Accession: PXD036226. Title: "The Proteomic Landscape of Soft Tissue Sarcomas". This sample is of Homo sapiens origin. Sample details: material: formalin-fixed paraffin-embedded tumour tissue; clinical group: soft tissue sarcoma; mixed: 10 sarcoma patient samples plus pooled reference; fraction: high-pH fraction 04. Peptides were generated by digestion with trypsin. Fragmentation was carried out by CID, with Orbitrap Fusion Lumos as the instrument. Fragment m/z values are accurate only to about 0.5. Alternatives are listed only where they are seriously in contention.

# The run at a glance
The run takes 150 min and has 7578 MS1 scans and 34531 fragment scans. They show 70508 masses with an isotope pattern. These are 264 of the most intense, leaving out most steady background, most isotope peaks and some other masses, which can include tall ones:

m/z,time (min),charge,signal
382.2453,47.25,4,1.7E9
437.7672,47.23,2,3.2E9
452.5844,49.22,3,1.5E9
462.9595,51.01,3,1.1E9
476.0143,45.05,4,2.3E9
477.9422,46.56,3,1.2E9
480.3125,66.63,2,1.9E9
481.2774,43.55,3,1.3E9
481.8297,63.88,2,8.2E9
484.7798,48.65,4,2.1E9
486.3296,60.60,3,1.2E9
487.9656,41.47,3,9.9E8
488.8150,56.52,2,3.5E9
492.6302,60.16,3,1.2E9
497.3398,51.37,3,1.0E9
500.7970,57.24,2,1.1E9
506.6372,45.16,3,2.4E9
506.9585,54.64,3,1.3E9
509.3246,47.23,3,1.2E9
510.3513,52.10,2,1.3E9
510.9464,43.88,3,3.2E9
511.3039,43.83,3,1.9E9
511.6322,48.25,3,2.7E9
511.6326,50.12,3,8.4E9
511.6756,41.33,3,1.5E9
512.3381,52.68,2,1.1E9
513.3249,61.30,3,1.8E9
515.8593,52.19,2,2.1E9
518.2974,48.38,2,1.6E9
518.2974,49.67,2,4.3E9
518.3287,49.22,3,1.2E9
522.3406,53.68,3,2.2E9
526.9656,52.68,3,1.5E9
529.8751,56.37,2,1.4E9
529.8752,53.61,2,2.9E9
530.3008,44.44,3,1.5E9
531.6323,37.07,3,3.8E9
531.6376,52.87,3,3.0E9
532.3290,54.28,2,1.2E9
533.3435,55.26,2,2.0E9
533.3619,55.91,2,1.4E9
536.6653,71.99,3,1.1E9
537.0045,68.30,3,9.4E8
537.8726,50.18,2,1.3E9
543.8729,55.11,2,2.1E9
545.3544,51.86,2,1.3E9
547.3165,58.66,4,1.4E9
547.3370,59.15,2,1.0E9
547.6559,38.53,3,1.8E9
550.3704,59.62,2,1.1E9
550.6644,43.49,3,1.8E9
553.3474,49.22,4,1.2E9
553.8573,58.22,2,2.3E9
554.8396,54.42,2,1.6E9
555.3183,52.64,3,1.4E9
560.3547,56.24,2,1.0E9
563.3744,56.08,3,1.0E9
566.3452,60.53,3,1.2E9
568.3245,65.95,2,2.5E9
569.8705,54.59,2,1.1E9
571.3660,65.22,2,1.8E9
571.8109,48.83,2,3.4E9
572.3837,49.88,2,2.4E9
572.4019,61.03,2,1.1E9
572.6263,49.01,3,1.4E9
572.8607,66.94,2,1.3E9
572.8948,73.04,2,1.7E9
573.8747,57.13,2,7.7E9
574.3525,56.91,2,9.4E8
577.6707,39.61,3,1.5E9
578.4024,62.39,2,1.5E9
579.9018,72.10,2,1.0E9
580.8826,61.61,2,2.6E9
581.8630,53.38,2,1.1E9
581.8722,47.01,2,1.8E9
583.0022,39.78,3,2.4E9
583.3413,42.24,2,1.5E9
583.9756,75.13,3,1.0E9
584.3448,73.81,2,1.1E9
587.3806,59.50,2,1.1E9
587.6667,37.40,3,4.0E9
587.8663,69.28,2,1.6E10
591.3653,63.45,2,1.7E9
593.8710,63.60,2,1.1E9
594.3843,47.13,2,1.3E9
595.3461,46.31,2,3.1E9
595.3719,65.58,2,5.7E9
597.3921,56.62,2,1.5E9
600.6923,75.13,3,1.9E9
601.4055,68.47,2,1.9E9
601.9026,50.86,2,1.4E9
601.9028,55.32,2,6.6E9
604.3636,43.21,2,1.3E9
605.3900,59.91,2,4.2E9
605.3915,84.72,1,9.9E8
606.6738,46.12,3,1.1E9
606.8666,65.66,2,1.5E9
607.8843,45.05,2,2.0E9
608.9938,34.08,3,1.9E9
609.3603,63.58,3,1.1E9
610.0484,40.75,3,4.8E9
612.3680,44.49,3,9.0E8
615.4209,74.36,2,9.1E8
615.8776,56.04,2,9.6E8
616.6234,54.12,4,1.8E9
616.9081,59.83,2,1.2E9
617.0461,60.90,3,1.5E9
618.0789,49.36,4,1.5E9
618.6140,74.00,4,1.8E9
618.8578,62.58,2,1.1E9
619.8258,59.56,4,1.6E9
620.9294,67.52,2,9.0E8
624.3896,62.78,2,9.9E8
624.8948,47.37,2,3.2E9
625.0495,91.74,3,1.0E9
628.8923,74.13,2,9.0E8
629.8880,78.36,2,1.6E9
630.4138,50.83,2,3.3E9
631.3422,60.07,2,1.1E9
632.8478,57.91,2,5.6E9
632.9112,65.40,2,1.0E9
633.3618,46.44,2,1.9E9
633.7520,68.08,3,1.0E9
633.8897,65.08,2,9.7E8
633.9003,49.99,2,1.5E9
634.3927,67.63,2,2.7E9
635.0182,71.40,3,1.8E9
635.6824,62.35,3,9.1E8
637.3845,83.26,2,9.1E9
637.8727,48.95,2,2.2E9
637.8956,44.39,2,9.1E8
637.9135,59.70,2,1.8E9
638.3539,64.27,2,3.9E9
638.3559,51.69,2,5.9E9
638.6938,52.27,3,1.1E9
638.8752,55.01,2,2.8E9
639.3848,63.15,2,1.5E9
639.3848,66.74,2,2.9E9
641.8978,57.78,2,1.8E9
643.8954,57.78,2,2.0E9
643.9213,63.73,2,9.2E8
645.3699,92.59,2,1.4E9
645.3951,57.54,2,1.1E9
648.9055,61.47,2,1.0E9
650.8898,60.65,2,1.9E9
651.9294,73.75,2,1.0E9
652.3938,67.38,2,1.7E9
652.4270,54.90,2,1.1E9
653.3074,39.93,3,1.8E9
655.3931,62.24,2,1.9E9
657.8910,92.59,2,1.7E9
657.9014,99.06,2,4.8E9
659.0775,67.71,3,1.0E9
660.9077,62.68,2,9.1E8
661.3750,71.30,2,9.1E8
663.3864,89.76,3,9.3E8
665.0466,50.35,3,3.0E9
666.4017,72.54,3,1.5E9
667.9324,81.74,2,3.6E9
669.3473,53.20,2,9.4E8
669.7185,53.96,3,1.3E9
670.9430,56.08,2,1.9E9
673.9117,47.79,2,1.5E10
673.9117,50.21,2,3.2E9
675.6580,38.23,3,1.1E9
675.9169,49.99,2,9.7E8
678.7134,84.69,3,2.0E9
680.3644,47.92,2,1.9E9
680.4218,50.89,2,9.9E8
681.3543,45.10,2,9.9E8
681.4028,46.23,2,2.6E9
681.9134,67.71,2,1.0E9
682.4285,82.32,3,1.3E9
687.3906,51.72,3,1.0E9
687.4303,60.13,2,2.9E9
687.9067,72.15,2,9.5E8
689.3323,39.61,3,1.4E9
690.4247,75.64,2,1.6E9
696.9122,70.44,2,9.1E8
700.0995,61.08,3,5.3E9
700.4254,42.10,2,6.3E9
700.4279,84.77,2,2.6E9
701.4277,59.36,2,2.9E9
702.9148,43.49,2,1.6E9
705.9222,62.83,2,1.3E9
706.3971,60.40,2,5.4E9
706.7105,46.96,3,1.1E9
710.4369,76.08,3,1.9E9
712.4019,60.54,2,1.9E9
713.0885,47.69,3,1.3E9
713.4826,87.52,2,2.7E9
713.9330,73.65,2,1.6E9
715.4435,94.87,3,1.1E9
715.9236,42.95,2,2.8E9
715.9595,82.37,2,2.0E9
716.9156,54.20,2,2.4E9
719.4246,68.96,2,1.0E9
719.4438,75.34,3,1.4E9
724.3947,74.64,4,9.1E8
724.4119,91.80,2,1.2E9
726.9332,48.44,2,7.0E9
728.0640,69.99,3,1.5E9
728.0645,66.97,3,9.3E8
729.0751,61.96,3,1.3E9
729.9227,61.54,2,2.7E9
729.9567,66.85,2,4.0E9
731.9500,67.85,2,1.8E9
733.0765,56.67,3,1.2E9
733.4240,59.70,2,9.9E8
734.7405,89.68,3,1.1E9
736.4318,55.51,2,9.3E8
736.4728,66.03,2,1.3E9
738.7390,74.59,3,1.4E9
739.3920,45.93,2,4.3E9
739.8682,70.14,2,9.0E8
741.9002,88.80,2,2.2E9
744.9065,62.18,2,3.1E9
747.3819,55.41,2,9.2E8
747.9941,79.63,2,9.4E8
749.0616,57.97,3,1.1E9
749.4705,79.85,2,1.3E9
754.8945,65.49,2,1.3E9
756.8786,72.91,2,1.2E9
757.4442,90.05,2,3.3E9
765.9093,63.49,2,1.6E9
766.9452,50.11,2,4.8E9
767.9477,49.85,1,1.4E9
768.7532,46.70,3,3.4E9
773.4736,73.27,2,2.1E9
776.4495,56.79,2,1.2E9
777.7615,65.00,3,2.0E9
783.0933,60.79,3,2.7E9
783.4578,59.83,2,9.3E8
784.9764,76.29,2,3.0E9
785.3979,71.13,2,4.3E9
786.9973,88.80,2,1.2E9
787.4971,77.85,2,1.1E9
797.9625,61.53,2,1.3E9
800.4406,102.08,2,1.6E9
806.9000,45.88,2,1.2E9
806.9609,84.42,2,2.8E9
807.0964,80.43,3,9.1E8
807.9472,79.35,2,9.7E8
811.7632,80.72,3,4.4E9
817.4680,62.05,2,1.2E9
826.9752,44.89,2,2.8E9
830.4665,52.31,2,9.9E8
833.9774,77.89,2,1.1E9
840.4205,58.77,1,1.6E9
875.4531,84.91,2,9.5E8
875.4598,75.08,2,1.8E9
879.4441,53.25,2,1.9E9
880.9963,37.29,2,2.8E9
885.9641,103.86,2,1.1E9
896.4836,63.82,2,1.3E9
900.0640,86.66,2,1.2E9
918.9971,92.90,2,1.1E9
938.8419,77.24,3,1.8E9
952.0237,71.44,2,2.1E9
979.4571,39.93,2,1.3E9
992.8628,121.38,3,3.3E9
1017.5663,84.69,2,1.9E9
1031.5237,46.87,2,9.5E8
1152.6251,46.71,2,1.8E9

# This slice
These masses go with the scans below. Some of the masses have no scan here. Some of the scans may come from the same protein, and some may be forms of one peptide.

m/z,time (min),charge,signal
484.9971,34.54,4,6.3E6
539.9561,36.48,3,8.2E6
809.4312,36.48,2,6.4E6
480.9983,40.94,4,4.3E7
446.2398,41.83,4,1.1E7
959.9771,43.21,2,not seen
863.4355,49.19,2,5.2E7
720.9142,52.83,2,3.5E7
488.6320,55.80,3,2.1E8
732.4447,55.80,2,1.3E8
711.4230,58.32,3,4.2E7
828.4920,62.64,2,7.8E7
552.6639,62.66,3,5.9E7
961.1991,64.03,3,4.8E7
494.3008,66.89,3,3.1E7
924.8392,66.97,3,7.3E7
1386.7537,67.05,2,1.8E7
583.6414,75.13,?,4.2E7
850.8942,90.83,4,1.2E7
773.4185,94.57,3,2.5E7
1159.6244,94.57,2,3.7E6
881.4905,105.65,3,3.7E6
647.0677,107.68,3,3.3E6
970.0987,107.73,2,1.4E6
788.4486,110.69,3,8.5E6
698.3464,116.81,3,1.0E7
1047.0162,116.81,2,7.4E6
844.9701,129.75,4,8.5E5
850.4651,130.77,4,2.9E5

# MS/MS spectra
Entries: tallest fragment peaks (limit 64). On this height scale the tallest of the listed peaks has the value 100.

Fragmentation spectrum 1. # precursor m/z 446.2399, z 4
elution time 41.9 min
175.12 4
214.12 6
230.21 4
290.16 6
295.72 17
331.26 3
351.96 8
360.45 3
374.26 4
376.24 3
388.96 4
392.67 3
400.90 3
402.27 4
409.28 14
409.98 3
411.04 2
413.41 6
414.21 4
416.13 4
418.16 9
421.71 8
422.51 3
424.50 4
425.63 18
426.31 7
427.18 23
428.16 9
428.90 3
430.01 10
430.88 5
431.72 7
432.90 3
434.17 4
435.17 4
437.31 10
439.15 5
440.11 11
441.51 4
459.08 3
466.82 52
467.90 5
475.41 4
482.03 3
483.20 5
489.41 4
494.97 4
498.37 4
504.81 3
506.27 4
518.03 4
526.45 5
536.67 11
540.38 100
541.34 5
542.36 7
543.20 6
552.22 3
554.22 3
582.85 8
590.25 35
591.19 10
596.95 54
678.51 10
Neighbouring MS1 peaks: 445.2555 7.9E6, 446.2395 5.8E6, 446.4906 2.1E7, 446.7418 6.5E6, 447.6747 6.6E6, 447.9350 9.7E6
Ion assignments: 175.12 -> y1+ | 290.16 -> y2+ | 295.72 -> y4++ | 351.96 -> b2++ or y5++ | 409.28 -> b3++ or y3-H2O+ | 425.63 -> y6++ | 427.18 -> y3+ | 428.16 -> y3+ isotope | 466.82 -> b4++ | 536.67 -> b9+++ | 540.38 -> b5++ | 590.25 -> y4+ | 591.19 -> y4+ isotope | 596.95 -> b6++ | 678.51 -> b7++
Match: [+229.1629]-K[+229.1629]DN[+0.9840]DFIYHDR, probability 0.95
Source protein: Programmed cell death 6-interacting protein (PDCD6IP, Q8WUM4)

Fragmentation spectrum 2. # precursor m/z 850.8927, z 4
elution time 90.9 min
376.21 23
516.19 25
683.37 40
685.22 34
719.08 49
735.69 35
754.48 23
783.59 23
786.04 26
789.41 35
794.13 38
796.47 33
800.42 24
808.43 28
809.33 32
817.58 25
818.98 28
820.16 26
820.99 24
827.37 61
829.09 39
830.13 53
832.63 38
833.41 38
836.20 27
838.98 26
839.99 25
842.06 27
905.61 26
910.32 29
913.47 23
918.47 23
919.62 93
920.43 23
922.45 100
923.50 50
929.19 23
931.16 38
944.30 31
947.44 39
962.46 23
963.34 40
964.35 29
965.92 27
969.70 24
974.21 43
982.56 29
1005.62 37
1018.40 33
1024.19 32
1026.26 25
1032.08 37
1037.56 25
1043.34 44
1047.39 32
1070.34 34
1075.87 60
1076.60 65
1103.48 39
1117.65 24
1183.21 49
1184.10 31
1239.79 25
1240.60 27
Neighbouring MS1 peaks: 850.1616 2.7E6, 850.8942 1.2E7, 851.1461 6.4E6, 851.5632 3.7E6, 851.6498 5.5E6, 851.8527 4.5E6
Ion assignments: 516.19 -> y4+ | 808.43 -> y6+ | 918.47 -> y15++ | 922.45 -> y7+ | 923.50 -> y7+ isotope | 982.56 -> y17++ | 1032.08 -> y18++ | 1103.48 -> b18++ | 1183.21 -> b19++ | 1239.79 -> b20++
Match: [+229.1629]-M[+15.9949]TEEEVEMLVAGHEDSN[+0.9840]GC[+57.0215]INYEELVR via the M+1 peak, probability 0.55
Source protein: a variant or close relative of Myosin light polypeptide 6 (MYL6, P60660), if the peptide is right

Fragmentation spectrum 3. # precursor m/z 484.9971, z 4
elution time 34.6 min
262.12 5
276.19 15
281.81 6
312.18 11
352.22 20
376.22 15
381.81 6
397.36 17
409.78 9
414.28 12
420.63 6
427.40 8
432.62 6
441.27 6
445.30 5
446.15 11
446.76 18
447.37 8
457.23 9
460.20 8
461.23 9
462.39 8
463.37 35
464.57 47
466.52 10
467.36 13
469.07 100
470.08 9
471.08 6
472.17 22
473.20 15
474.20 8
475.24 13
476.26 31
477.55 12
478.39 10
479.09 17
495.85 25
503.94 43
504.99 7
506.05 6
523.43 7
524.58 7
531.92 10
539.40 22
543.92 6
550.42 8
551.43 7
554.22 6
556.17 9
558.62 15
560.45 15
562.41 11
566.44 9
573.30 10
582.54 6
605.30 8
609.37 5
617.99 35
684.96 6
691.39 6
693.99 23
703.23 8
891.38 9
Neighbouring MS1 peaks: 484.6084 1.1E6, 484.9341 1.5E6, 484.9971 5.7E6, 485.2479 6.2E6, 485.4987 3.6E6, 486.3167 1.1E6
Ion assignments: 276.19 -> b3++ | 312.18 -> y2+ | 352.22 -> y5++ | 409.78 -> y6++ | 414.28 -> b2+ | 427.40 -> y3+ | 446.76 -> b7++ | 463.37 -> y12+++ | 466.52 -> y7++ | 503.94 -> b8++ | 556.17 -> y4+ | 560.45 -> b9++ | 617.99 -> b10++ | 691.39 -> b11++ | 693.99 -> y12++ | 703.23 -> y5+
Match: [+229.1629]-LAHGGQVNLDM[+15.9949]EDHR, probability 0.99
Source protein: NSFL1 cofactor p47 (NSFL1C, Q9UNZ2)

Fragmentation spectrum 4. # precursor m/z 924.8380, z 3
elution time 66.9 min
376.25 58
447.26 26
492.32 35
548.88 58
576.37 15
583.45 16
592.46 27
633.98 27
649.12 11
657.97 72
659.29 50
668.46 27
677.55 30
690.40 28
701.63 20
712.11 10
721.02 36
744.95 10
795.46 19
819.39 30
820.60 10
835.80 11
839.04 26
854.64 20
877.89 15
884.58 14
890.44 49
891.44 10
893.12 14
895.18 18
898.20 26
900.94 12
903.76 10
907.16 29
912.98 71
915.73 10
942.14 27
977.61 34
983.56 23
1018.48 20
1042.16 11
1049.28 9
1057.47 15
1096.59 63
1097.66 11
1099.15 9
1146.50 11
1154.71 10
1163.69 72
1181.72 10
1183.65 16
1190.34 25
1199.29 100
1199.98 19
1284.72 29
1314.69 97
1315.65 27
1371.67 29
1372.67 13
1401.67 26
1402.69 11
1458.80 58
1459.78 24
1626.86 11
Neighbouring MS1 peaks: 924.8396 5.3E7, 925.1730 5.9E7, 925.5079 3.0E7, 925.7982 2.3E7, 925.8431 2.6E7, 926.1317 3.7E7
Ion assignments: 376.25 -> y1+ | 447.26 -> y2+ | 492.32 -> b8++ | 548.88 -> b9++ | 576.37 -> y3+ | 592.46 -> b10++ | 633.98 -> b11-H2O++ | 657.97 -> y10++ | 659.29 -> b5+ | 677.55 -> b12-H2O++ | 690.40 -> y4+ | 701.63 -> y11++ | 721.02 -> b13-H2O++ | 744.95 -> y12++ | 795.46 -> y13++ | 819.39 -> y5+ | 839.04 -> y14++ | 877.89 -> b16++ | 884.58 -> b7+ | 890.44 -> y6+ | 891.44 -> y6+ isotope | 942.14 -> b17++ | 977.61 -> b18++ | 983.56 -> b8+ | 1018.48 -> y7+ | 1042.16 -> b19++ | 1057.47 -> y18++ | 1096.59 -> b9+ | 1097.66 -> b9+ isotope | 1099.15 -> b20++ | 1146.50 -> y8+ | 1154.71 -> b21-H2O++ | 1163.69 -> b21++ | 1183.65 -> b10+ | 1199.29 -> b22++ | 1284.72 -> b11+ | 1314.69 -> y10+ | 1315.65 -> y10+ isotope | 1371.67 -> b12+ | 1372.67 -> b12+ isotope | 1401.67 -> y11+ | 1402.69 -> y11+ isotope | 1458.80 -> b13+ | 1459.78 -> b13+ isotope | 1626.86 -> b15+
Match: [+229.1629]-LGSTAPQVLSTSSPAQQAENEAK[+229.1629], probability 0.99
Source protein: NSFL1 cofactor p47 (NSFL1C, Q9UNZ2)

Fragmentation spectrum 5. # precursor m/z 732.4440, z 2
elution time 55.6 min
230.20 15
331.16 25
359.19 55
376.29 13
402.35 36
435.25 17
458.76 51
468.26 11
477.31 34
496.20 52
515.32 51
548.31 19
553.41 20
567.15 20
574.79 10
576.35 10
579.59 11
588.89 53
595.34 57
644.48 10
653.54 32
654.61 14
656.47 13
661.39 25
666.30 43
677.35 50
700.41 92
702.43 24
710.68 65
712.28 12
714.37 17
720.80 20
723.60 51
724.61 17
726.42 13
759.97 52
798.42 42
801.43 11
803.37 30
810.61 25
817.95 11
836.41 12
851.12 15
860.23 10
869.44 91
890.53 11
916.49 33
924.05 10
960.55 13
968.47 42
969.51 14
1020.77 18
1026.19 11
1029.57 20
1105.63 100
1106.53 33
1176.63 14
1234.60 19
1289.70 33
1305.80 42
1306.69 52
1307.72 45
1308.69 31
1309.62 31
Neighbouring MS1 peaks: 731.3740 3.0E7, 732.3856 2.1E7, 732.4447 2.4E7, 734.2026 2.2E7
Ion assignments: 331.16 -> a1+ | 359.19 -> b1+ | 402.35 -> b5++ | 435.25 -> y3+ | 458.76 -> b6++ | 468.26 -> a2+ | 496.20 -> b2+ | 515.32 -> b7++ | 548.31 -> y4+ | 553.41 -> y9++ | 567.15 -> a3+ | 588.89 -> b8++ | 595.34 -> b3+ | 661.39 -> y5+ | 666.30 -> b4+ | 723.60 -> precursor-H2O++ | 798.42 -> y6+ | 803.37 -> b5+ | 869.44 -> y7+ | 916.49 -> b6+ | 968.47 -> y8+ | 969.51 -> y8+ isotope | 1029.57 -> b7+ | 1105.63 -> y9+ | 1106.53 -> y9+ isotope | 1176.63 -> b8+ | 1289.70 -> b9+
Match: [+229.1629]-EHVAHLLFLR, probability 0.99
Source protein: Alpha-1-acid glycoprotein 2 (ORM2, P19652)

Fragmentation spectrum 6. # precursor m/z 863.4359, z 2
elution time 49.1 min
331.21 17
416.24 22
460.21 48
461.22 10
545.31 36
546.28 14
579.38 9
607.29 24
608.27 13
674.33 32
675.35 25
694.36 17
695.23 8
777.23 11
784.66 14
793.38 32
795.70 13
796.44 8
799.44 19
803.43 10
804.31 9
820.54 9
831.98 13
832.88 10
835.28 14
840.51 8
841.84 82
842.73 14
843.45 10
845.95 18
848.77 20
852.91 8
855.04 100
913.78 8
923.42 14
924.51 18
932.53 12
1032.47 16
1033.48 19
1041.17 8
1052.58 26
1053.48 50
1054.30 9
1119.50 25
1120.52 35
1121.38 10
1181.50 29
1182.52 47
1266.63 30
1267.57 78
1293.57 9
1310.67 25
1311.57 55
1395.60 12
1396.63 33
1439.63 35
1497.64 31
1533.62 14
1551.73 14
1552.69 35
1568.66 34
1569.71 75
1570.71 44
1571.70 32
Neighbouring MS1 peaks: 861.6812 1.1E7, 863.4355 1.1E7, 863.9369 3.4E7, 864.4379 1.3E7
Ion assignments: 331.21 -> b1+ | 416.24 -> y3+ | 460.21 -> b2+ | 461.22 -> b2+ isotope | 545.31 -> y4+ | 546.28 -> y4+ isotope | 579.38 -> a3+ | 607.29 -> b3+ | 674.33 -> y5+ | 694.36 -> b4+ | 695.23 -> b4+ isotope | 803.43 -> y6+ | 923.42 -> b6+ | 1032.47 -> y8+ | 1052.58 -> b7+ | 1119.50 -> y9+ | 1181.50 -> b8+ | 1266.63 -> y10+ | 1293.57 -> b9-NH3+ | 1310.67 -> b9+ | 1395.60 -> y11+ | 1551.73 -> b11+
Match: [+229.1629]-TEFSTQEEEQLR, probability 0.99
Source protein: Phytanoyl-CoA dioxygenase domain-containing protein 1 (PHYHD1, Q5SRE7)

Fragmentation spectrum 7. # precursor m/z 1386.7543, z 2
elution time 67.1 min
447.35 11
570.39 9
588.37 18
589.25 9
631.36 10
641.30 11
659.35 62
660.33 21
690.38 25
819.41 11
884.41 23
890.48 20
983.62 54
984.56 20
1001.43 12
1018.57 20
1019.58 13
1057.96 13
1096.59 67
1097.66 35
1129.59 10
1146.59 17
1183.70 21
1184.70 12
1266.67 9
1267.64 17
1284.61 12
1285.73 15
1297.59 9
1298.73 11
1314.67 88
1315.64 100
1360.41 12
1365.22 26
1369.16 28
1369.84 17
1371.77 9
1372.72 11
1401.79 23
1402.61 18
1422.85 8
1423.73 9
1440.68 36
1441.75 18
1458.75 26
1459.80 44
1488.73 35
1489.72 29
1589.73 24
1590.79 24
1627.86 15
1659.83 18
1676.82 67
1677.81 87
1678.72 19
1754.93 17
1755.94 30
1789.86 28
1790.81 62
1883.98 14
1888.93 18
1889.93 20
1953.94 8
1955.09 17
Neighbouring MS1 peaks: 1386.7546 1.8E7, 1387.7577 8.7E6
Same neutral mass as scan 4, in a different charge state and at about the same time. Recurring here: scan 4's y2+, y4+, y5+, y6+, y7+, y8+, y10+ and y11+.
Ion assignments: 447.35 -> y2+ | 570.39 -> b4-H2O+ | 588.37 -> b4+ | 589.25 -> b4+ isotope | 631.36 -> a5+ | 641.30 -> b5-H2O+ | 659.35 -> b5+ | 660.33 -> b5+ isotope | 690.38 -> y4+ | 819.41 -> y5+ | 884.41 -> b7+ | 890.48 -> y6+ | 983.62 -> b8+ | 984.56 -> b8+ isotope | 1001.43 -> y7-NH3+ | 1018.57 -> y7+ | 1019.58 -> y7+ isotope | 1096.59 -> b9+ | 1097.66 -> b9+ isotope | 1129.59 -> y8-NH3+ | 1146.59 -> y8+ | 1183.70 -> b10+ | 1184.70 -> b10+ isotope | 1266.67 -> b11-H2O+ | 1267.64 -> b11-NH3+ | 1284.61 -> b11+ | 1297.59 -> y10-NH3+ | 1314.67 -> y10+ | 1371.77 -> b12+ | 1401.79 -> y11+ | 1402.61 -> y11+ isotope | 1440.68 -> b13-H2O+ | 1458.75 -> b13+ | 1488.73 -> y12+ | 1489.72 -> y12+ isotope | 1589.73 -> y13+ | 1590.79 -> y13+ isotope | 1659.83 -> y14-NH3+ | 1676.82 -> y14+ | 1677.81 -> y14+ isotope | 1754.93 -> b16+ | 1789.86 -> y15+ | 1888.93 -> y16+ | 1889.93 -> y16+ isotope | 1953.94 -> b18+
Match: [+229.1629]-LGSTAPQVLSTSSPAQQAENEAK[+229.1629], probability 0.99
Source protein: NSFL1 cofactor p47 (NSFL1C, Q9UNZ2)

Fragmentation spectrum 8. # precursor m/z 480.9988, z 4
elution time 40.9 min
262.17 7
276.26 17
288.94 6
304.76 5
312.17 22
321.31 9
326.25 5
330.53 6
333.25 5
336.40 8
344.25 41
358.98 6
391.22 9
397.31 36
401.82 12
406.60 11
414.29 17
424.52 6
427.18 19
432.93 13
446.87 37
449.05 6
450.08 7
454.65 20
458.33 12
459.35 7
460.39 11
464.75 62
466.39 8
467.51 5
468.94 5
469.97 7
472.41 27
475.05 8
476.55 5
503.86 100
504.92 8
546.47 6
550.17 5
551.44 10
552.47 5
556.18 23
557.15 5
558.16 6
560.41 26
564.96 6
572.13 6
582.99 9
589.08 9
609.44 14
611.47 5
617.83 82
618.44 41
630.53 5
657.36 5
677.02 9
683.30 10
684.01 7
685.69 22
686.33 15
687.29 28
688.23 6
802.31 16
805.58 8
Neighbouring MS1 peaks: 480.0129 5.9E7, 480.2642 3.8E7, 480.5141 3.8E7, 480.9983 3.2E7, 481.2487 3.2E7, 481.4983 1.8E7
Relative to scan 3, the neutral mass is about 15.99 Da lighter. Shared peaks include that scan's b3++, b7++, b8++, b9++, b10++, y2+, y3+ and y4+. Moved by the same mass, divided by the ion's charge: that scan's b11++ to 683.30, y5+ to 687.29, y6++ to 401.82, y7++ to 458.33, y12++ to 685.69.
Ion assignments: 276.26 -> b3++ | 312.17 -> y2+ | 344.25 -> y5++ or y8+++ | 397.31 -> b6++ | 401.82 -> y6++ | 414.29 -> b2+ | 427.18 -> y3+ | 446.87 -> b7++ | 458.33 -> y7++ | 503.86 -> b8++ | 551.44 -> b3+ or b9-H2O++ | 556.18 -> y4+ | 557.15 -> y4+ isotope | 560.41 -> b9++ | 617.83 -> b10++ | 657.36 -> y11++ | 683.30 -> b11++ | 685.69 -> y12++ | 687.29 -> y5+ | 688.23 -> y5+ isotope | 802.31 -> y6+ | 805.58 -> b13++
Match: [+229.1629]-LAHGGQVNLDMEDHR, probability 0.99
Source protein: NSFL1 cofactor p47 (NSFL1C, Q9UNZ2)

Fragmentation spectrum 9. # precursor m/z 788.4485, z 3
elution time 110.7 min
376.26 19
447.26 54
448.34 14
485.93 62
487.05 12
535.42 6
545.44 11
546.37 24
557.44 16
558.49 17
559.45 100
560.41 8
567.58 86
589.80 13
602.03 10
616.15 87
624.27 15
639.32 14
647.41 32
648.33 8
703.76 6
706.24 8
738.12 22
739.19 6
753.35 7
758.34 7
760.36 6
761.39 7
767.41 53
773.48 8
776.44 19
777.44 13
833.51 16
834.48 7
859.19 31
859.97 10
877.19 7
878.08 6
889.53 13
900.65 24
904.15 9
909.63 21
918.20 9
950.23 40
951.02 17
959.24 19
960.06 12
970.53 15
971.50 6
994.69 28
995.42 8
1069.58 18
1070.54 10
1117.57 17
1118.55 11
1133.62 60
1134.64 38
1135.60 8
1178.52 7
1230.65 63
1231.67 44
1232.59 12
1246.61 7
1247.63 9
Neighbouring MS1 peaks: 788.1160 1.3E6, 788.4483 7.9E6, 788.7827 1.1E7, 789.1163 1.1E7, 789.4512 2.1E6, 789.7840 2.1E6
Ion assignments: 376.26 -> y1+ | 447.26 -> y2+ | 448.34 -> y2+ isotope | 485.93 -> b6++ | 546.37 -> y3+ | 557.44 -> b3+ | 558.49 -> y8-H2O++ | 559.45 -> b7++ | 567.58 -> y8++ | 616.15 -> b8++ | 624.27 -> y9++ | 647.41 -> y4+ | 648.33 -> y4+ isotope | 738.12 -> b10++ | 776.44 -> y5+ | 833.51 -> b5+ | 834.48 -> b5+ isotope | 859.19 -> b12++ | 889.53 -> y6+ | 900.65 -> b13-H2O++ | 904.15 -> y13++ | 909.63 -> b13++ | 950.23 -> b14-H2O++ | 959.24 -> b14++ | 970.53 -> b6+ | 971.50 -> b6+ isotope | 994.69 -> b15++ | 1117.57 -> b7+ | 1118.55 -> b7+ isotope | 1133.62 -> y8+ | 1134.64 -> y8+ isotope | 1230.65 -> b8+ | 1231.67 -> b8+ isotope | 1246.61 -> y9+
Match: [+229.1629]-VLDFEHFLPM[+15.9949]LQ[+0.9840]TVAK[+229.1629], probability 0.85; or [+229.1629]-VLDFEHFLP[+15.9949]MLQ[+0.9840]TVAK[+229.1629], probability 0.15
The fragments leave the site open.
Source protein: Myosin light polypeptide 6 (MYL6, P60660)

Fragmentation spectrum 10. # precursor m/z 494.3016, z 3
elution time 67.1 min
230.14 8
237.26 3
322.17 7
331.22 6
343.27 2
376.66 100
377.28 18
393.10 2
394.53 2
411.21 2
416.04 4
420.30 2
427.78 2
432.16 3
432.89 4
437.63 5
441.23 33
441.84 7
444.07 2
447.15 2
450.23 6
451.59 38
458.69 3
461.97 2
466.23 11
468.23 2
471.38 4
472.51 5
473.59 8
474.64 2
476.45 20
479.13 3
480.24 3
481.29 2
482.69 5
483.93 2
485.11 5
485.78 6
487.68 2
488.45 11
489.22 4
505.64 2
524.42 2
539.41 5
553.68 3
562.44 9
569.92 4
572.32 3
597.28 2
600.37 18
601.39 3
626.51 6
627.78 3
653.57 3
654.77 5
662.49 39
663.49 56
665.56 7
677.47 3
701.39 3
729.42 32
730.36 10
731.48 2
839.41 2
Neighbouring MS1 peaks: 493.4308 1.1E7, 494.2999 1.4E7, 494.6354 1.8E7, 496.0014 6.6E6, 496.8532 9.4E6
Ion assignments: 376.66 -> y4++ | 488.45 -> precursor-H2O+++ | 569.92 -> y8++ | 729.42 -> b5+ | 730.36 -> b5+ isotope | 839.41 -> y5+
Match: [+229.1629]-LVEASTQFK[+229.1629], probability 0.50; or [+229.1629]-LHFGNGHLK[+229.1629], probability 0.05
More than one sequence is compatible with the scan.
Source protein: Solute carrier family 12 member 1 (SLC12A1, Q13621), if the peptide is right

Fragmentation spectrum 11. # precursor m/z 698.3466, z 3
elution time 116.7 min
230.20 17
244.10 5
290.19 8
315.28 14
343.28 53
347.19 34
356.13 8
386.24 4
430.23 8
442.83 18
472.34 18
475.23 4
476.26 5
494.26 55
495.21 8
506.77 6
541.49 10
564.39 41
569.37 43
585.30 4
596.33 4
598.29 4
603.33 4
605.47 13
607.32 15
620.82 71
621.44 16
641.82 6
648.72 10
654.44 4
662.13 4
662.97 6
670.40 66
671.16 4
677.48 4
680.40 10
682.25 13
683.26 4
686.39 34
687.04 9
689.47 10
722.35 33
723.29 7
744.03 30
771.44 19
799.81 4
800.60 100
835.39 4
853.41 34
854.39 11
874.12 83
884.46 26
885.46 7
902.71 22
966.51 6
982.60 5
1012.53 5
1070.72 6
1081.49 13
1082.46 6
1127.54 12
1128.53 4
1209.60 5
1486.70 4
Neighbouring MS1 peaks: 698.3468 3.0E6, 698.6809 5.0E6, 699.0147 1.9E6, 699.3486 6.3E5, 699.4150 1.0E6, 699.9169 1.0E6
Ion assignments: 290.19 -> y2+ | 347.19 -> y3+ | 386.24 -> b5++ | 430.23 -> b2+ | 442.83 -> b6++ | 476.26 -> y4-H2O+ | 494.26 -> y4+ | 495.21 -> y4+ isotope | 541.49 -> y9++ | 564.39 -> b8++ | 596.33 -> y10-H2O++ | 605.47 -> y10++ | 607.32 -> y5+ | 620.82 -> b9++ | 662.13 -> y11++ | 677.48 -> b10-H2O++ | 686.39 -> b10++ | 722.35 -> y6+ | 723.29 -> y6+ isotope | 744.03 -> b11++ | 771.44 -> b5+ | 800.60 -> b12++ | 835.39 -> y7-H2O+ | 853.41 -> y7+ | 854.39 -> y7+ isotope | 874.12 -> b13++ | 884.46 -> b6+ | 885.46 -> b6+ isotope | 902.71 -> b14++ | 966.51 -> y8+ | 1012.53 -> b7+ | 1081.49 -> y9+ | 1082.46 -> y9+ isotope | 1127.54 -> b8+ | 1128.53 -> b8+ isotope | 1209.60 -> y10+ | 1486.70 -> b11+
Match: [+229.1629]-EAPEDIQDLMDIFGDR, probability 0.99
Source protein: GTPase IMAP family member 4 (GIMAP4, Q9NUV9)

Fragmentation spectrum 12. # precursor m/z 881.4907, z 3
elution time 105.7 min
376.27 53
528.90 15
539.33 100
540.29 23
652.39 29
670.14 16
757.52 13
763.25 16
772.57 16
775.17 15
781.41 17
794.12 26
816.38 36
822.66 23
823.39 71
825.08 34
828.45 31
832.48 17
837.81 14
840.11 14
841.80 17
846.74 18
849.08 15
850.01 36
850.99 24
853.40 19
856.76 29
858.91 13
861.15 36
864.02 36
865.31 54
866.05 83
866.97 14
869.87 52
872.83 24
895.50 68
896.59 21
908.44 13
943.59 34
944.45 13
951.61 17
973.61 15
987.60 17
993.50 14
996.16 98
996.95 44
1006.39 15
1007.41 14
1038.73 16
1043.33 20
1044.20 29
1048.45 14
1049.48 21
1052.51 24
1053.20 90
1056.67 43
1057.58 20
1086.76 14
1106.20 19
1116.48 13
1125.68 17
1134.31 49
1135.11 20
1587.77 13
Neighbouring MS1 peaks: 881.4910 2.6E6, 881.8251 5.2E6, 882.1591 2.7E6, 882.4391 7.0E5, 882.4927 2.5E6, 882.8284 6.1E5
Ion assignments: 376.27 -> y1+ | 539.33 -> y2+ | 540.29 -> y2+ isotope | 652.39 -> y3+ | 757.52 -> b5+ | 781.41 -> y4+ | 794.12 -> y11++ | 825.08 -> b13++ | 828.45 -> b6+ | 895.50 -> y5+ | 896.59 -> y5+ isotope | 908.44 -> y13++ | 943.59 -> b7+ or y14++ | 996.16 -> b16++ | 1038.73 -> b8-H2O+ | 1052.51 -> b17++ | 1056.67 -> b8+ or y16++ | 1106.20 -> y17++ | 1134.31 -> b18++
Match: [+229.1629]-TTVLLADINDFN[+0.9840]TVNEIYK[+229.1629], probability 0.65; or [+229.1629]-TTVLLADIN[+0.9840]DFNTVNEIYK[+229.1629], probability 0.30
The fragments leave the site open.
Source protein: 2-iminobutanoate/2-iminopropanoate deaminase (RIDA, P52758)

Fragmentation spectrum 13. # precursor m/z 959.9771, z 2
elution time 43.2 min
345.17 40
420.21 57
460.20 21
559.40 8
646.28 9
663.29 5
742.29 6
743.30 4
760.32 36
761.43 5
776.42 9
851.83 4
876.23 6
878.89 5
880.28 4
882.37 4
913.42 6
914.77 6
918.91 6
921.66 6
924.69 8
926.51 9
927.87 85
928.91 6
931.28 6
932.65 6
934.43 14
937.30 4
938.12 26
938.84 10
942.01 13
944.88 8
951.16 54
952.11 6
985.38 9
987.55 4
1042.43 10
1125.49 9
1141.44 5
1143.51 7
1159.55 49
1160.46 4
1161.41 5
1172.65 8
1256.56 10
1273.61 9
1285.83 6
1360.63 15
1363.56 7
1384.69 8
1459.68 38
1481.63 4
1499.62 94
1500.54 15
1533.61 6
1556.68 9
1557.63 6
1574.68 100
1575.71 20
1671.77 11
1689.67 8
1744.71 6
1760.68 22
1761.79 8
Ion assignments: 345.17 -> b1+ | 420.21 -> y4+ | 460.20 -> b2+ | 559.40 -> b3+ | 646.28 -> b4+ | 663.29 -> y6+ | 742.29 -> b5-H2O+ | 760.32 -> b5+ | 761.43 -> b5+ isotope | 776.42 -> y7+ | 934.43 -> y9+ | 951.16 -> precursor-H2O++ | 985.38 -> b7+ | 1042.43 -> b8+ | 1125.49 -> b9-H2O+ | 1141.44 -> y11-H2O+ | 1143.51 -> b9+ | 1159.55 -> y11+ | 1160.46 -> y11+ isotope | 1256.56 -> b10+ | 1273.61 -> y12+ | 1360.63 -> y13+ | 1384.69 -> b11+ | 1459.68 -> y14+ | 1481.63 -> b12-H2O+ | 1499.62 -> b12+ | 1500.54 -> b12+ isotope | 1556.68 -> b13+ | 1574.68 -> y15+ | 1575.71 -> y15+ isotope | 1744.71 -> b15+
Match: [+229.1629]-N[+0.9840]DVSNPQGTLQDGTSR, probability 0.99
Source protein: Alcohol dehydrogenase 1A (ADH1A, P07327)

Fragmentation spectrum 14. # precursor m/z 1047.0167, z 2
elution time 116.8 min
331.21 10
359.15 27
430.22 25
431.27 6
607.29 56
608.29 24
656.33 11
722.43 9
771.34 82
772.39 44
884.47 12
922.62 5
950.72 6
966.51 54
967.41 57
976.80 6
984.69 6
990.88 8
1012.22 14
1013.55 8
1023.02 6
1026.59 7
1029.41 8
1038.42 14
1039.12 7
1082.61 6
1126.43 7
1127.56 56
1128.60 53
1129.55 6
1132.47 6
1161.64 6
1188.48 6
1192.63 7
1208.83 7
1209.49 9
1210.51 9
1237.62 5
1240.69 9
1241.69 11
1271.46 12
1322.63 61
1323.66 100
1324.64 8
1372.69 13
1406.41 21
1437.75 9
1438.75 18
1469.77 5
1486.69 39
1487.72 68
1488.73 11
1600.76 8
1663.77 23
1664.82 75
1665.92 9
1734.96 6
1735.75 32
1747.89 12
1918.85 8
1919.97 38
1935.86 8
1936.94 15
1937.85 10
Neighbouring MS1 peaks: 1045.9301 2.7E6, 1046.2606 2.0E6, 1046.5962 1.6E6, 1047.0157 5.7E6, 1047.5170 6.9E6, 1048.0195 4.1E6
The same neutral mass as scan 11, at another charge and at about the same time. The peaks in common include scan 11's b5+, b6+, b8+, b11+, y5+, y6+, y8+ and y10+.
Ion assignments: 331.21 -> a1+ | 359.15 -> b1+ | 430.22 -> b2+ | 431.27 -> b2+ isotope | 607.29 -> y5+ | 608.29 -> y5+ isotope | 656.33 -> b4+ | 722.43 -> y6+ | 771.34 -> b5+ | 772.39 -> b5+ isotope | 884.47 -> b6+ | 966.51 -> y8+ | 1127.56 -> b8+ | 1192.63 -> y10-NH3+ | 1209.49 -> y10+ | 1240.69 -> b9+ | 1322.63 -> y11+ | 1437.75 -> y12+ | 1469.77 -> b11-NH3+ | 1486.69 -> b11+ | 1663.77 -> y14+ | 1734.96 -> y15+ | 1918.85 -> b15+
Match: [+229.1629]-EAPEDIQDLMDIFGDR, probability 0.99
Source protein: GTPase IMAP family member 4 (GIMAP4, Q9NUV9)

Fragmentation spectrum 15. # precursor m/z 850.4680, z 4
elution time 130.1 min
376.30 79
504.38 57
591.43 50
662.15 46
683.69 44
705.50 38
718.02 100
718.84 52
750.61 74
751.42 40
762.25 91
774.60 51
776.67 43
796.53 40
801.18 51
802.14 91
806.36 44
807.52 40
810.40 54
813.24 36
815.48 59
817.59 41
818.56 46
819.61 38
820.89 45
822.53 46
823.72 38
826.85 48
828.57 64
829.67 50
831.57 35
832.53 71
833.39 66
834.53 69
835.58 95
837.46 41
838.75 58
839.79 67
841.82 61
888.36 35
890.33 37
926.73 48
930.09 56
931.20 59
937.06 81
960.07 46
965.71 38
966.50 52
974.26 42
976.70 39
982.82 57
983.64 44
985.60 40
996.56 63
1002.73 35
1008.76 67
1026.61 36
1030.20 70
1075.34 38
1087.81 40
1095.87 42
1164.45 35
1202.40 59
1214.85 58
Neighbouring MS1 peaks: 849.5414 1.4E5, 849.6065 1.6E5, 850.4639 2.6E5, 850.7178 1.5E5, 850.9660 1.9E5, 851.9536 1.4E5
Ion assignments: 376.30 -> y1+ | 504.38 -> y3+ | 591.43 -> y4+ | 762.25 -> y13++ | 817.59 -> y6+ | 818.56 -> y14++ | 926.73 -> y16++ | 982.82 -> b15++ | 996.56 -> b6+ | 1095.87 -> b17++ | 1164.45 -> b18++ | 1202.40 -> y21++ | 1214.85 -> b19++
Match: [+229.1629]-FM[+15.9949]C[+57.0215]AQLPNQVLESISIIDTPGILSGAK[+229.1629] and a sodium ion in place of a proton (+21.982 Da), position not fixed by the fragments, probability 0.30; or [+229.1629]-FMC[+57.0215]AQLPNQVLESISIIDTP[+15.9949]GILSGAK[+229.1629], carrying a sodium ion in place of a proton (+21.982 Da) at an undetermined site, probability 0.05
The fragments leave the site open.
Source protein: EH domain-containing protein 2 (EHD2, Q9NZN4), if the peptide is right

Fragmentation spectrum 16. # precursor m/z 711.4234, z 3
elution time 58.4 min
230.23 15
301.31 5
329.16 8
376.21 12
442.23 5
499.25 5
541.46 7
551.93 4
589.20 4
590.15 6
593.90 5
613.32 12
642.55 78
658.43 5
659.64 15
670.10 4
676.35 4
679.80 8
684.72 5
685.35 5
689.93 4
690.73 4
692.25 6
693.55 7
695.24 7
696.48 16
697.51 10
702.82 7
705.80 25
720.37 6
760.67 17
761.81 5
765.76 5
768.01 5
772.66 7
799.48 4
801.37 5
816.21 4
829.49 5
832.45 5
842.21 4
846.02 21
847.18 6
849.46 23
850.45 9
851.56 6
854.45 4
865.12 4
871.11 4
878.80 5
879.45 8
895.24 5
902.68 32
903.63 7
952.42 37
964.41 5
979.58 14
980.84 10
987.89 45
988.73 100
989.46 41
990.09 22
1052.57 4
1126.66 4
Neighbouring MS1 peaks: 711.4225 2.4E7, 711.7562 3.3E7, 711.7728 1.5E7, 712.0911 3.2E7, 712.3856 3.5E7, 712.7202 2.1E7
Ion assignments: none
Match: no reliable match

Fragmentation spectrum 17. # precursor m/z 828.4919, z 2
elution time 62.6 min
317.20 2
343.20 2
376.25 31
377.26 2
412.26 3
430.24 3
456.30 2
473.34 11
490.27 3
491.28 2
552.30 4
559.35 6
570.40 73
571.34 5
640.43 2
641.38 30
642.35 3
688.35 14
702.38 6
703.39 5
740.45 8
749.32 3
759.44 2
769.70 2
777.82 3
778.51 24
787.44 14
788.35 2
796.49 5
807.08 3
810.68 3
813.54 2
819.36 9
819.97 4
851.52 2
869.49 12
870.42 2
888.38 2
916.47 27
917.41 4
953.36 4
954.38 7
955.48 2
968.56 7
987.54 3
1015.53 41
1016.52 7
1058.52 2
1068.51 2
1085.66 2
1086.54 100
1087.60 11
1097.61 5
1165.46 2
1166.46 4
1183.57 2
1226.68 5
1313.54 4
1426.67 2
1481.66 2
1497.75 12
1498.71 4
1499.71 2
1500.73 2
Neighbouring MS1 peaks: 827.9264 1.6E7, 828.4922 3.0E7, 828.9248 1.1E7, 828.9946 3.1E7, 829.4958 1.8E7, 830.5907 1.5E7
Ion assignments: 317.20 -> b1+ | 376.25 -> y1+ | 377.26 -> y1+ isotope | 412.26 -> b2-H2O+ | 430.24 -> b2+ | 456.30 -> y2-NH3+ | 473.34 -> y2+ | 552.30 -> y3-H2O+ | 559.35 -> b3+ | 570.40 -> y3+ | 571.34 -> y3+ isotope | 641.38 -> y4+ | 642.35 -> y4+ isotope | 688.35 -> b4+ | 740.45 -> y5+ | 787.44 -> b5+ | 788.35 -> b5+ isotope | 819.36 -> precursor-H2O++ | 851.52 -> y6-H2O+ | 869.49 -> y6+ | 870.42 -> y6+ isotope | 888.38 -> a6+ | 916.47 -> b6+ | 917.41 -> b6+ isotope | 968.56 -> y7+ | 987.54 -> a7+ | 1015.53 -> b7+ | 1016.52 -> b7+ isotope | 1068.51 -> b8-H2O+ | 1086.54 -> b8+ | 1087.60 -> b8+ isotope | 1097.61 -> y8+ | 1183.57 -> b9+ | 1226.68 -> y9+
Match: [+229.1629]-SIEEVEVAPPK[+229.1629], probability 0.99
Source protein: Alcohol dehydrogenase 1A (ADH1A, P07327) (or a close relative)

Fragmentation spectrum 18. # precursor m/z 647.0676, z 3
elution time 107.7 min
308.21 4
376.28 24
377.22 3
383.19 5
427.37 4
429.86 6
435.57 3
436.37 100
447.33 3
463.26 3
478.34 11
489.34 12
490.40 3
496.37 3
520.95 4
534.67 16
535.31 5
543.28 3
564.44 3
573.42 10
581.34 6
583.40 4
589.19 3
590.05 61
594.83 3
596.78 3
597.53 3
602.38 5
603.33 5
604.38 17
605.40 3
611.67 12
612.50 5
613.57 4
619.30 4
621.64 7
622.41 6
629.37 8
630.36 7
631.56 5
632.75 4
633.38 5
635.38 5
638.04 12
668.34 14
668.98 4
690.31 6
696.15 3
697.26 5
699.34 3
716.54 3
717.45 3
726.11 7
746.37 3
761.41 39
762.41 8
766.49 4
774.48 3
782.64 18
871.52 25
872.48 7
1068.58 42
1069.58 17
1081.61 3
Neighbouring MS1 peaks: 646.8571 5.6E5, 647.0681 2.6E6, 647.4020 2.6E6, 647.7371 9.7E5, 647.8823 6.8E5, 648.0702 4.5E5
Ion assignments: 376.28 -> y1+ | 377.22 -> y1+ isotope | 436.37 -> y6++ | 478.34 -> b7++ | 489.34 -> y2+ | 490.40 -> y2+ isotope | 534.67 -> b8++ | 543.28 -> b3+ | 583.40 -> b9++ | 590.05 -> y9++ | 604.38 -> y3+ | 605.40 -> y3+ isotope | 611.67 -> b10++ | 668.34 -> b11++ | 761.41 -> b5+ | 762.41 -> b5+ isotope | 774.48 -> y5+ | 782.64 -> b13++ | 871.52 -> y6+ | 872.48 -> y6+ isotope | 1068.58 -> b8+ | 1069.58 -> b8+ isotope | 1081.61 -> y8+
Match: [+229.1629]-TLVSMPPLPGLDLK[+229.1629], probability 0.99
Source protein: DNA-binding protein RFX5 (RFX5, P48382)

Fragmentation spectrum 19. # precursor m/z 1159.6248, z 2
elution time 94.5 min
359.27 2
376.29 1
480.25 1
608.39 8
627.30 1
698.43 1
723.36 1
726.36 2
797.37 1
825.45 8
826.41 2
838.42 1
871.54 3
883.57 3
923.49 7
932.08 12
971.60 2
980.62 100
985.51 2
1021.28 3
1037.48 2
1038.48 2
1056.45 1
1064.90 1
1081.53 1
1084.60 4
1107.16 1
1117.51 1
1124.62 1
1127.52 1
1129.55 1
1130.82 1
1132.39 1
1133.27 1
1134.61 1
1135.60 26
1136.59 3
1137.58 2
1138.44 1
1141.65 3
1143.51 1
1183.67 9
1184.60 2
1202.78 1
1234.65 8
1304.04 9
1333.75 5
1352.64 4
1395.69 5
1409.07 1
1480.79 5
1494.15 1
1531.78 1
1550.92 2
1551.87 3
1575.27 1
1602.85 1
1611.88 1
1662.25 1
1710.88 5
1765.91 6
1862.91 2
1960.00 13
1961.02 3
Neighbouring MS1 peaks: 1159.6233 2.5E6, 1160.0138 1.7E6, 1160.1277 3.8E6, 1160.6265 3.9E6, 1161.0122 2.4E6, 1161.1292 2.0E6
Ion assignments: 376.29 -> y1+ | 608.39 -> y3+ | 723.36 -> y4+ | 883.57 -> y14++ | 923.49 -> y6+ | 932.08 -> y15++ | 971.60 -> y16-H2O++ | 980.62 -> y16++ | 1084.60 -> b8+ | 1135.60 -> y8+ | 1136.59 -> y8+ isotope | 1183.67 -> b9+ | 1184.60 -> b9+ isotope | 1234.65 -> y9+ | 1333.75 -> y10+ | 1395.69 -> b11+ | 1480.79 -> y11+ | 1710.88 -> b14+ | 1765.91 -> y14+ | 1960.00 -> y16+ | 1961.02 -> y16+ isotope
Match: [+229.1629]-EPPPGMFVVPDTVDMTK[+229.1629], probability 0.99
Source protein: Ubiquitin-conjugating enzyme E2 Z (UBE2Z, Q9H832)

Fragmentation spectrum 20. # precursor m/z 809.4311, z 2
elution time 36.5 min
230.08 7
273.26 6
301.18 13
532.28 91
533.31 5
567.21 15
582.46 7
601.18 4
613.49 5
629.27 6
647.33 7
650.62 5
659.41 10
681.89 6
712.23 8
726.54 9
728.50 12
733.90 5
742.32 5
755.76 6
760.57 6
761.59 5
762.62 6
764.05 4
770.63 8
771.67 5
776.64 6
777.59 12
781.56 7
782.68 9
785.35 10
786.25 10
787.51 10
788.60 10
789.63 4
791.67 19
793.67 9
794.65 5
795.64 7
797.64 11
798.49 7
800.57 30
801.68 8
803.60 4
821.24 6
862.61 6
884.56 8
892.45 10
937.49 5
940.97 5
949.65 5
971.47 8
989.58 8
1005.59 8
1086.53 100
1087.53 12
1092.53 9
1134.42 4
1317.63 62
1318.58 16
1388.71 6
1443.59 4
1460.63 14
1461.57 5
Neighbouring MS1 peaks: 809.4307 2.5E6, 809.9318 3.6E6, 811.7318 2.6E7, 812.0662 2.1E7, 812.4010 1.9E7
Ion assignments: 273.26 -> a1+ | 301.18 -> b1+ | 532.28 -> y5+ | 533.31 -> y5+ isotope | 613.49 -> b4+ | 629.27 -> y6-H2O+ | 647.33 -> y6+ | 659.41 -> y13++ | 726.54 -> b5+ | 797.64 -> b6+ | 798.49 -> b6+ isotope | 800.57 -> precursor-H2O++ | 821.24 -> y8+ | 884.56 -> b7+ | 892.45 -> y9+ | 971.47 -> b8+ | 1005.59 -> y10+ | 1086.53 -> b9+ | 1087.53 -> b9+ isotope | 1092.53 -> y11+ | 1317.63 -> y13+ | 1318.58 -> y13+ isotope | 1443.59 -> b13+
Match: [+229.1629]-APQSLASSN[+0.9840]SAQAR, probability 0.95
Source protein: Neuronal migration protein doublecortin (DCX, O43602)

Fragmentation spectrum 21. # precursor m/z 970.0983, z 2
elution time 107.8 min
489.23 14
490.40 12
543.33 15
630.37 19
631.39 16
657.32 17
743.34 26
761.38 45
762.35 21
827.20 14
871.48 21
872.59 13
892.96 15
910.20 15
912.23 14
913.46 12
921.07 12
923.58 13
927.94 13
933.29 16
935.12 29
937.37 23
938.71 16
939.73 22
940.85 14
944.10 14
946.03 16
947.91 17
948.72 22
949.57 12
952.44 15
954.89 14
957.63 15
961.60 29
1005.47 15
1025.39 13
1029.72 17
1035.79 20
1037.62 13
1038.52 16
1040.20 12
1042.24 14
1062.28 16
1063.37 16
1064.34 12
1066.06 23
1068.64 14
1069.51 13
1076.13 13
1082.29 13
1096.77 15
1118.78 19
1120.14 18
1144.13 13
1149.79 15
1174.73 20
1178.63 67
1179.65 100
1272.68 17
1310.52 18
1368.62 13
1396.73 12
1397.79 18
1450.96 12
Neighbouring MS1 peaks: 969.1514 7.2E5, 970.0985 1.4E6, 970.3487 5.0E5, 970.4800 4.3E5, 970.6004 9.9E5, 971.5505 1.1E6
The same neutral mass as scan 18, at another charge and at about the same time. The peaks in common include scan 18's b3+, b5+, b8+, y2+ and y6+.
Ion assignments: 489.23 -> y2+ | 543.33 -> b3+ | 630.37 -> b4+ | 743.34 -> b5-H2O+ | 761.38 -> b5+ | 762.35 -> b5+ isotope | 871.48 -> y6+ | 872.59 -> y6+ isotope | 1068.64 -> b8+ | 1178.63 -> y9+ | 1396.73 -> y11+ | 1450.96 -> b12+
Match: [+229.1629]-TLVSMPPLPGLDLK[+229.1629], probability 0.90
Source protein: DNA-binding protein RFX5 (RFX5, P48382)

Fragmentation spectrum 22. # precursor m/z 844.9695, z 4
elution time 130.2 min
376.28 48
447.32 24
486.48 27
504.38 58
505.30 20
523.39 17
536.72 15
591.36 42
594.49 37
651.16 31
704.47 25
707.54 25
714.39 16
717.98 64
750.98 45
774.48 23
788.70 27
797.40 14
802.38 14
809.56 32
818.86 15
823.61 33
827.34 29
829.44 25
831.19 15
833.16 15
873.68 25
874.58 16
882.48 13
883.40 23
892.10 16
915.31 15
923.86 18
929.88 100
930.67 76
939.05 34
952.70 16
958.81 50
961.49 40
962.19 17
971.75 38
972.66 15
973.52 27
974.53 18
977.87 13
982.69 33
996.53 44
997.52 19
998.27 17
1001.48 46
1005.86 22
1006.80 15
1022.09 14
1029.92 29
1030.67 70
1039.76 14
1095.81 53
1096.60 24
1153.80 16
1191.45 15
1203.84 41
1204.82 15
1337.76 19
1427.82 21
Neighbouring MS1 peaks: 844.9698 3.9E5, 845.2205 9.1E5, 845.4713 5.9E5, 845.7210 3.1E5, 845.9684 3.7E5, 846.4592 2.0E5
Ion assignments: 376.28 -> y1+ | 447.32 -> y2+ | 504.38 -> y3+ | 505.30 -> y3+ isotope | 591.36 -> y4+ | 594.49 -> y10++ | 651.16 -> y11++ | 704.47 -> y5+ | 707.54 -> y12++ | 750.98 -> y13++ | 873.68 -> b13-H2O++ | 874.58 -> y7+ | 882.48 -> b13++ | 883.40 -> b5+ | 939.05 -> b14++ | 971.75 -> y8+ | 972.66 -> y8+ isotope | 973.52 -> b15-H2O++ | 982.69 -> b15++ | 996.53 -> b6+ | 997.52 -> b6+ isotope | 1022.09 -> y18++ | 1095.81 -> b17++ | 1191.45 -> y21++ | 1203.84 -> b19++
Match: [+229.1629]-FM[+15.9949]C[+57.0215]AQLPNQVLESISIIDTPGILSGAK[+229.1629], probability 0.99
Source protein: EH domain-containing protein 2 (EHD2, Q9NZN4)

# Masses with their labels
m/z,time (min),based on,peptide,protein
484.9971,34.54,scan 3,[+229.1629]-LAHGGQVNLDM[+15.9949]EDHR,NSFL1C
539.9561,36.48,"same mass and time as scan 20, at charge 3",[+229.1629]-APQSLASSN[+0.9840]SAQAR,DCX
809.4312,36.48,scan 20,[+229.1629]-APQSLASSN[+0.9840]SAQAR,DCX
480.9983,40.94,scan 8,[+229.1629]-LAHGGQVNLDMEDHR,NSFL1C
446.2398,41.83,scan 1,[+229.1629]-K[+229.1629]DN[+0.9840]DFIYHDR,PDCD6IP
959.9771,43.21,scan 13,[+229.1629]-N[+0.9840]DVSNPQGTLQDGTSR,ADH1A
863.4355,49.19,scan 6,[+229.1629]-TEFSTQEEEQLR,PHYHD1
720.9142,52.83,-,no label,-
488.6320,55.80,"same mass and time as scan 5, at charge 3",[+229.1629]-EHVAHLLFLR,ORM2
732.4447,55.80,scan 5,[+229.1629]-EHVAHLLFLR,ORM2
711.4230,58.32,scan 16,no label,-
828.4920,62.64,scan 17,[+229.1629]-SIEEVEVAPPK[+229.1629],ADH1A (or a close relative)
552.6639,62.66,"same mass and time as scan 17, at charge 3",[+229.1629]-SIEEVEVAPPK[+229.1629],ADH1A (or a close relative)
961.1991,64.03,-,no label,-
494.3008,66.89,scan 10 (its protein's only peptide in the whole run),[+229.1629]-LVEASTQFK[+229.1629] (only a guess),"SLC12A1, if the peptide is right (rests on one peptide)"
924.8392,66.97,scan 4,[+229.1629]-LGSTAPQVLSTSSPAQQAENEAK[+229.1629],NSFL1C
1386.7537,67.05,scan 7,[+229.1629]-LGSTAPQVLSTSSPAQQAENEAK[+229.1629],NSFL1C
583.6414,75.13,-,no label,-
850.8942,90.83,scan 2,[+229.1629]-M[+15.9949]TEEEVEMLVAGHEDSN[+0.9840]GC[+57.0215]INYEELVR via the M+1 peak (uncertain),"a variant or close relative of MYL6, if the peptide is right"
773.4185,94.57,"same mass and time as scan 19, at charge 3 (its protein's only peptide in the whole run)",[+229.1629]-EPPPGMFVVPDTVDMTK[+229.1629],UBE2Z (rests on one peptide)
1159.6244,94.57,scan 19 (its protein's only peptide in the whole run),[+229.1629]-EPPPGMFVVPDTVDMTK[+229.1629],UBE2Z (rests on one peptide)
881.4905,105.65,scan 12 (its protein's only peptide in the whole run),[+229.1629]-TTVLLADINDFN[+0.9840]TVNEIYK[+229.1629] (site uncertain),RIDA (rests on one peptide)
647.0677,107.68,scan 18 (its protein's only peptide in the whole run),[+229.1629]-TLVSMPPLPGLDLK[+229.1629],RFX5 (rests on one peptide)
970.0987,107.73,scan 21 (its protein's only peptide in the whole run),[+229.1629]-TLVSMPPLPGLDLK[+229.1629],RFX5 (rests on one peptide)
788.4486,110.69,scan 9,[+229.1629]-VLDFEHFLPM[+15.9949]LQ[+0.9840]TVAK[+229.1629] (site uncertain),MYL6
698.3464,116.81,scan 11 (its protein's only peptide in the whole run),[+229.1629]-EAPEDIQDLMDIFGDR,GIMAP4 (rests on one peptide)
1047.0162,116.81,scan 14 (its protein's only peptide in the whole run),[+229.1629]-EAPEDIQDLMDIFGDR,GIMAP4 (rests on one peptide)
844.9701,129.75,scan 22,[+229.1629]-FM[+15.9949]C[+57.0215]AQLPNQVLESISIIDTPGILSGAK[+229.1629],EHD2
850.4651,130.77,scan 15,[+229.1629]-FM[+15.9949]C[+57.0215]AQLPNQVLESISIIDTPGILSGAK[+229.1629] with a sodium ion in place of a proton (+21.982 Da) (unlocalised) (only a guess),"EHD2, if the peptide is right"

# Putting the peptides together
- Scans 3, 4, 7 and 8: 2 peptides of NSFL1 cofactor p47 (NSFL1C, Q9UNZ2). These scans cover residues 225-239 and 260-282 of its 370 residues.
- Scans 13 and 17: 2 peptides of Alcohol dehydrogenase 1A (ADH1A, P07327). These scans cover residues 23-33 and 115-130 of its 375 residues. 1 of the peptides could also come from a close relative.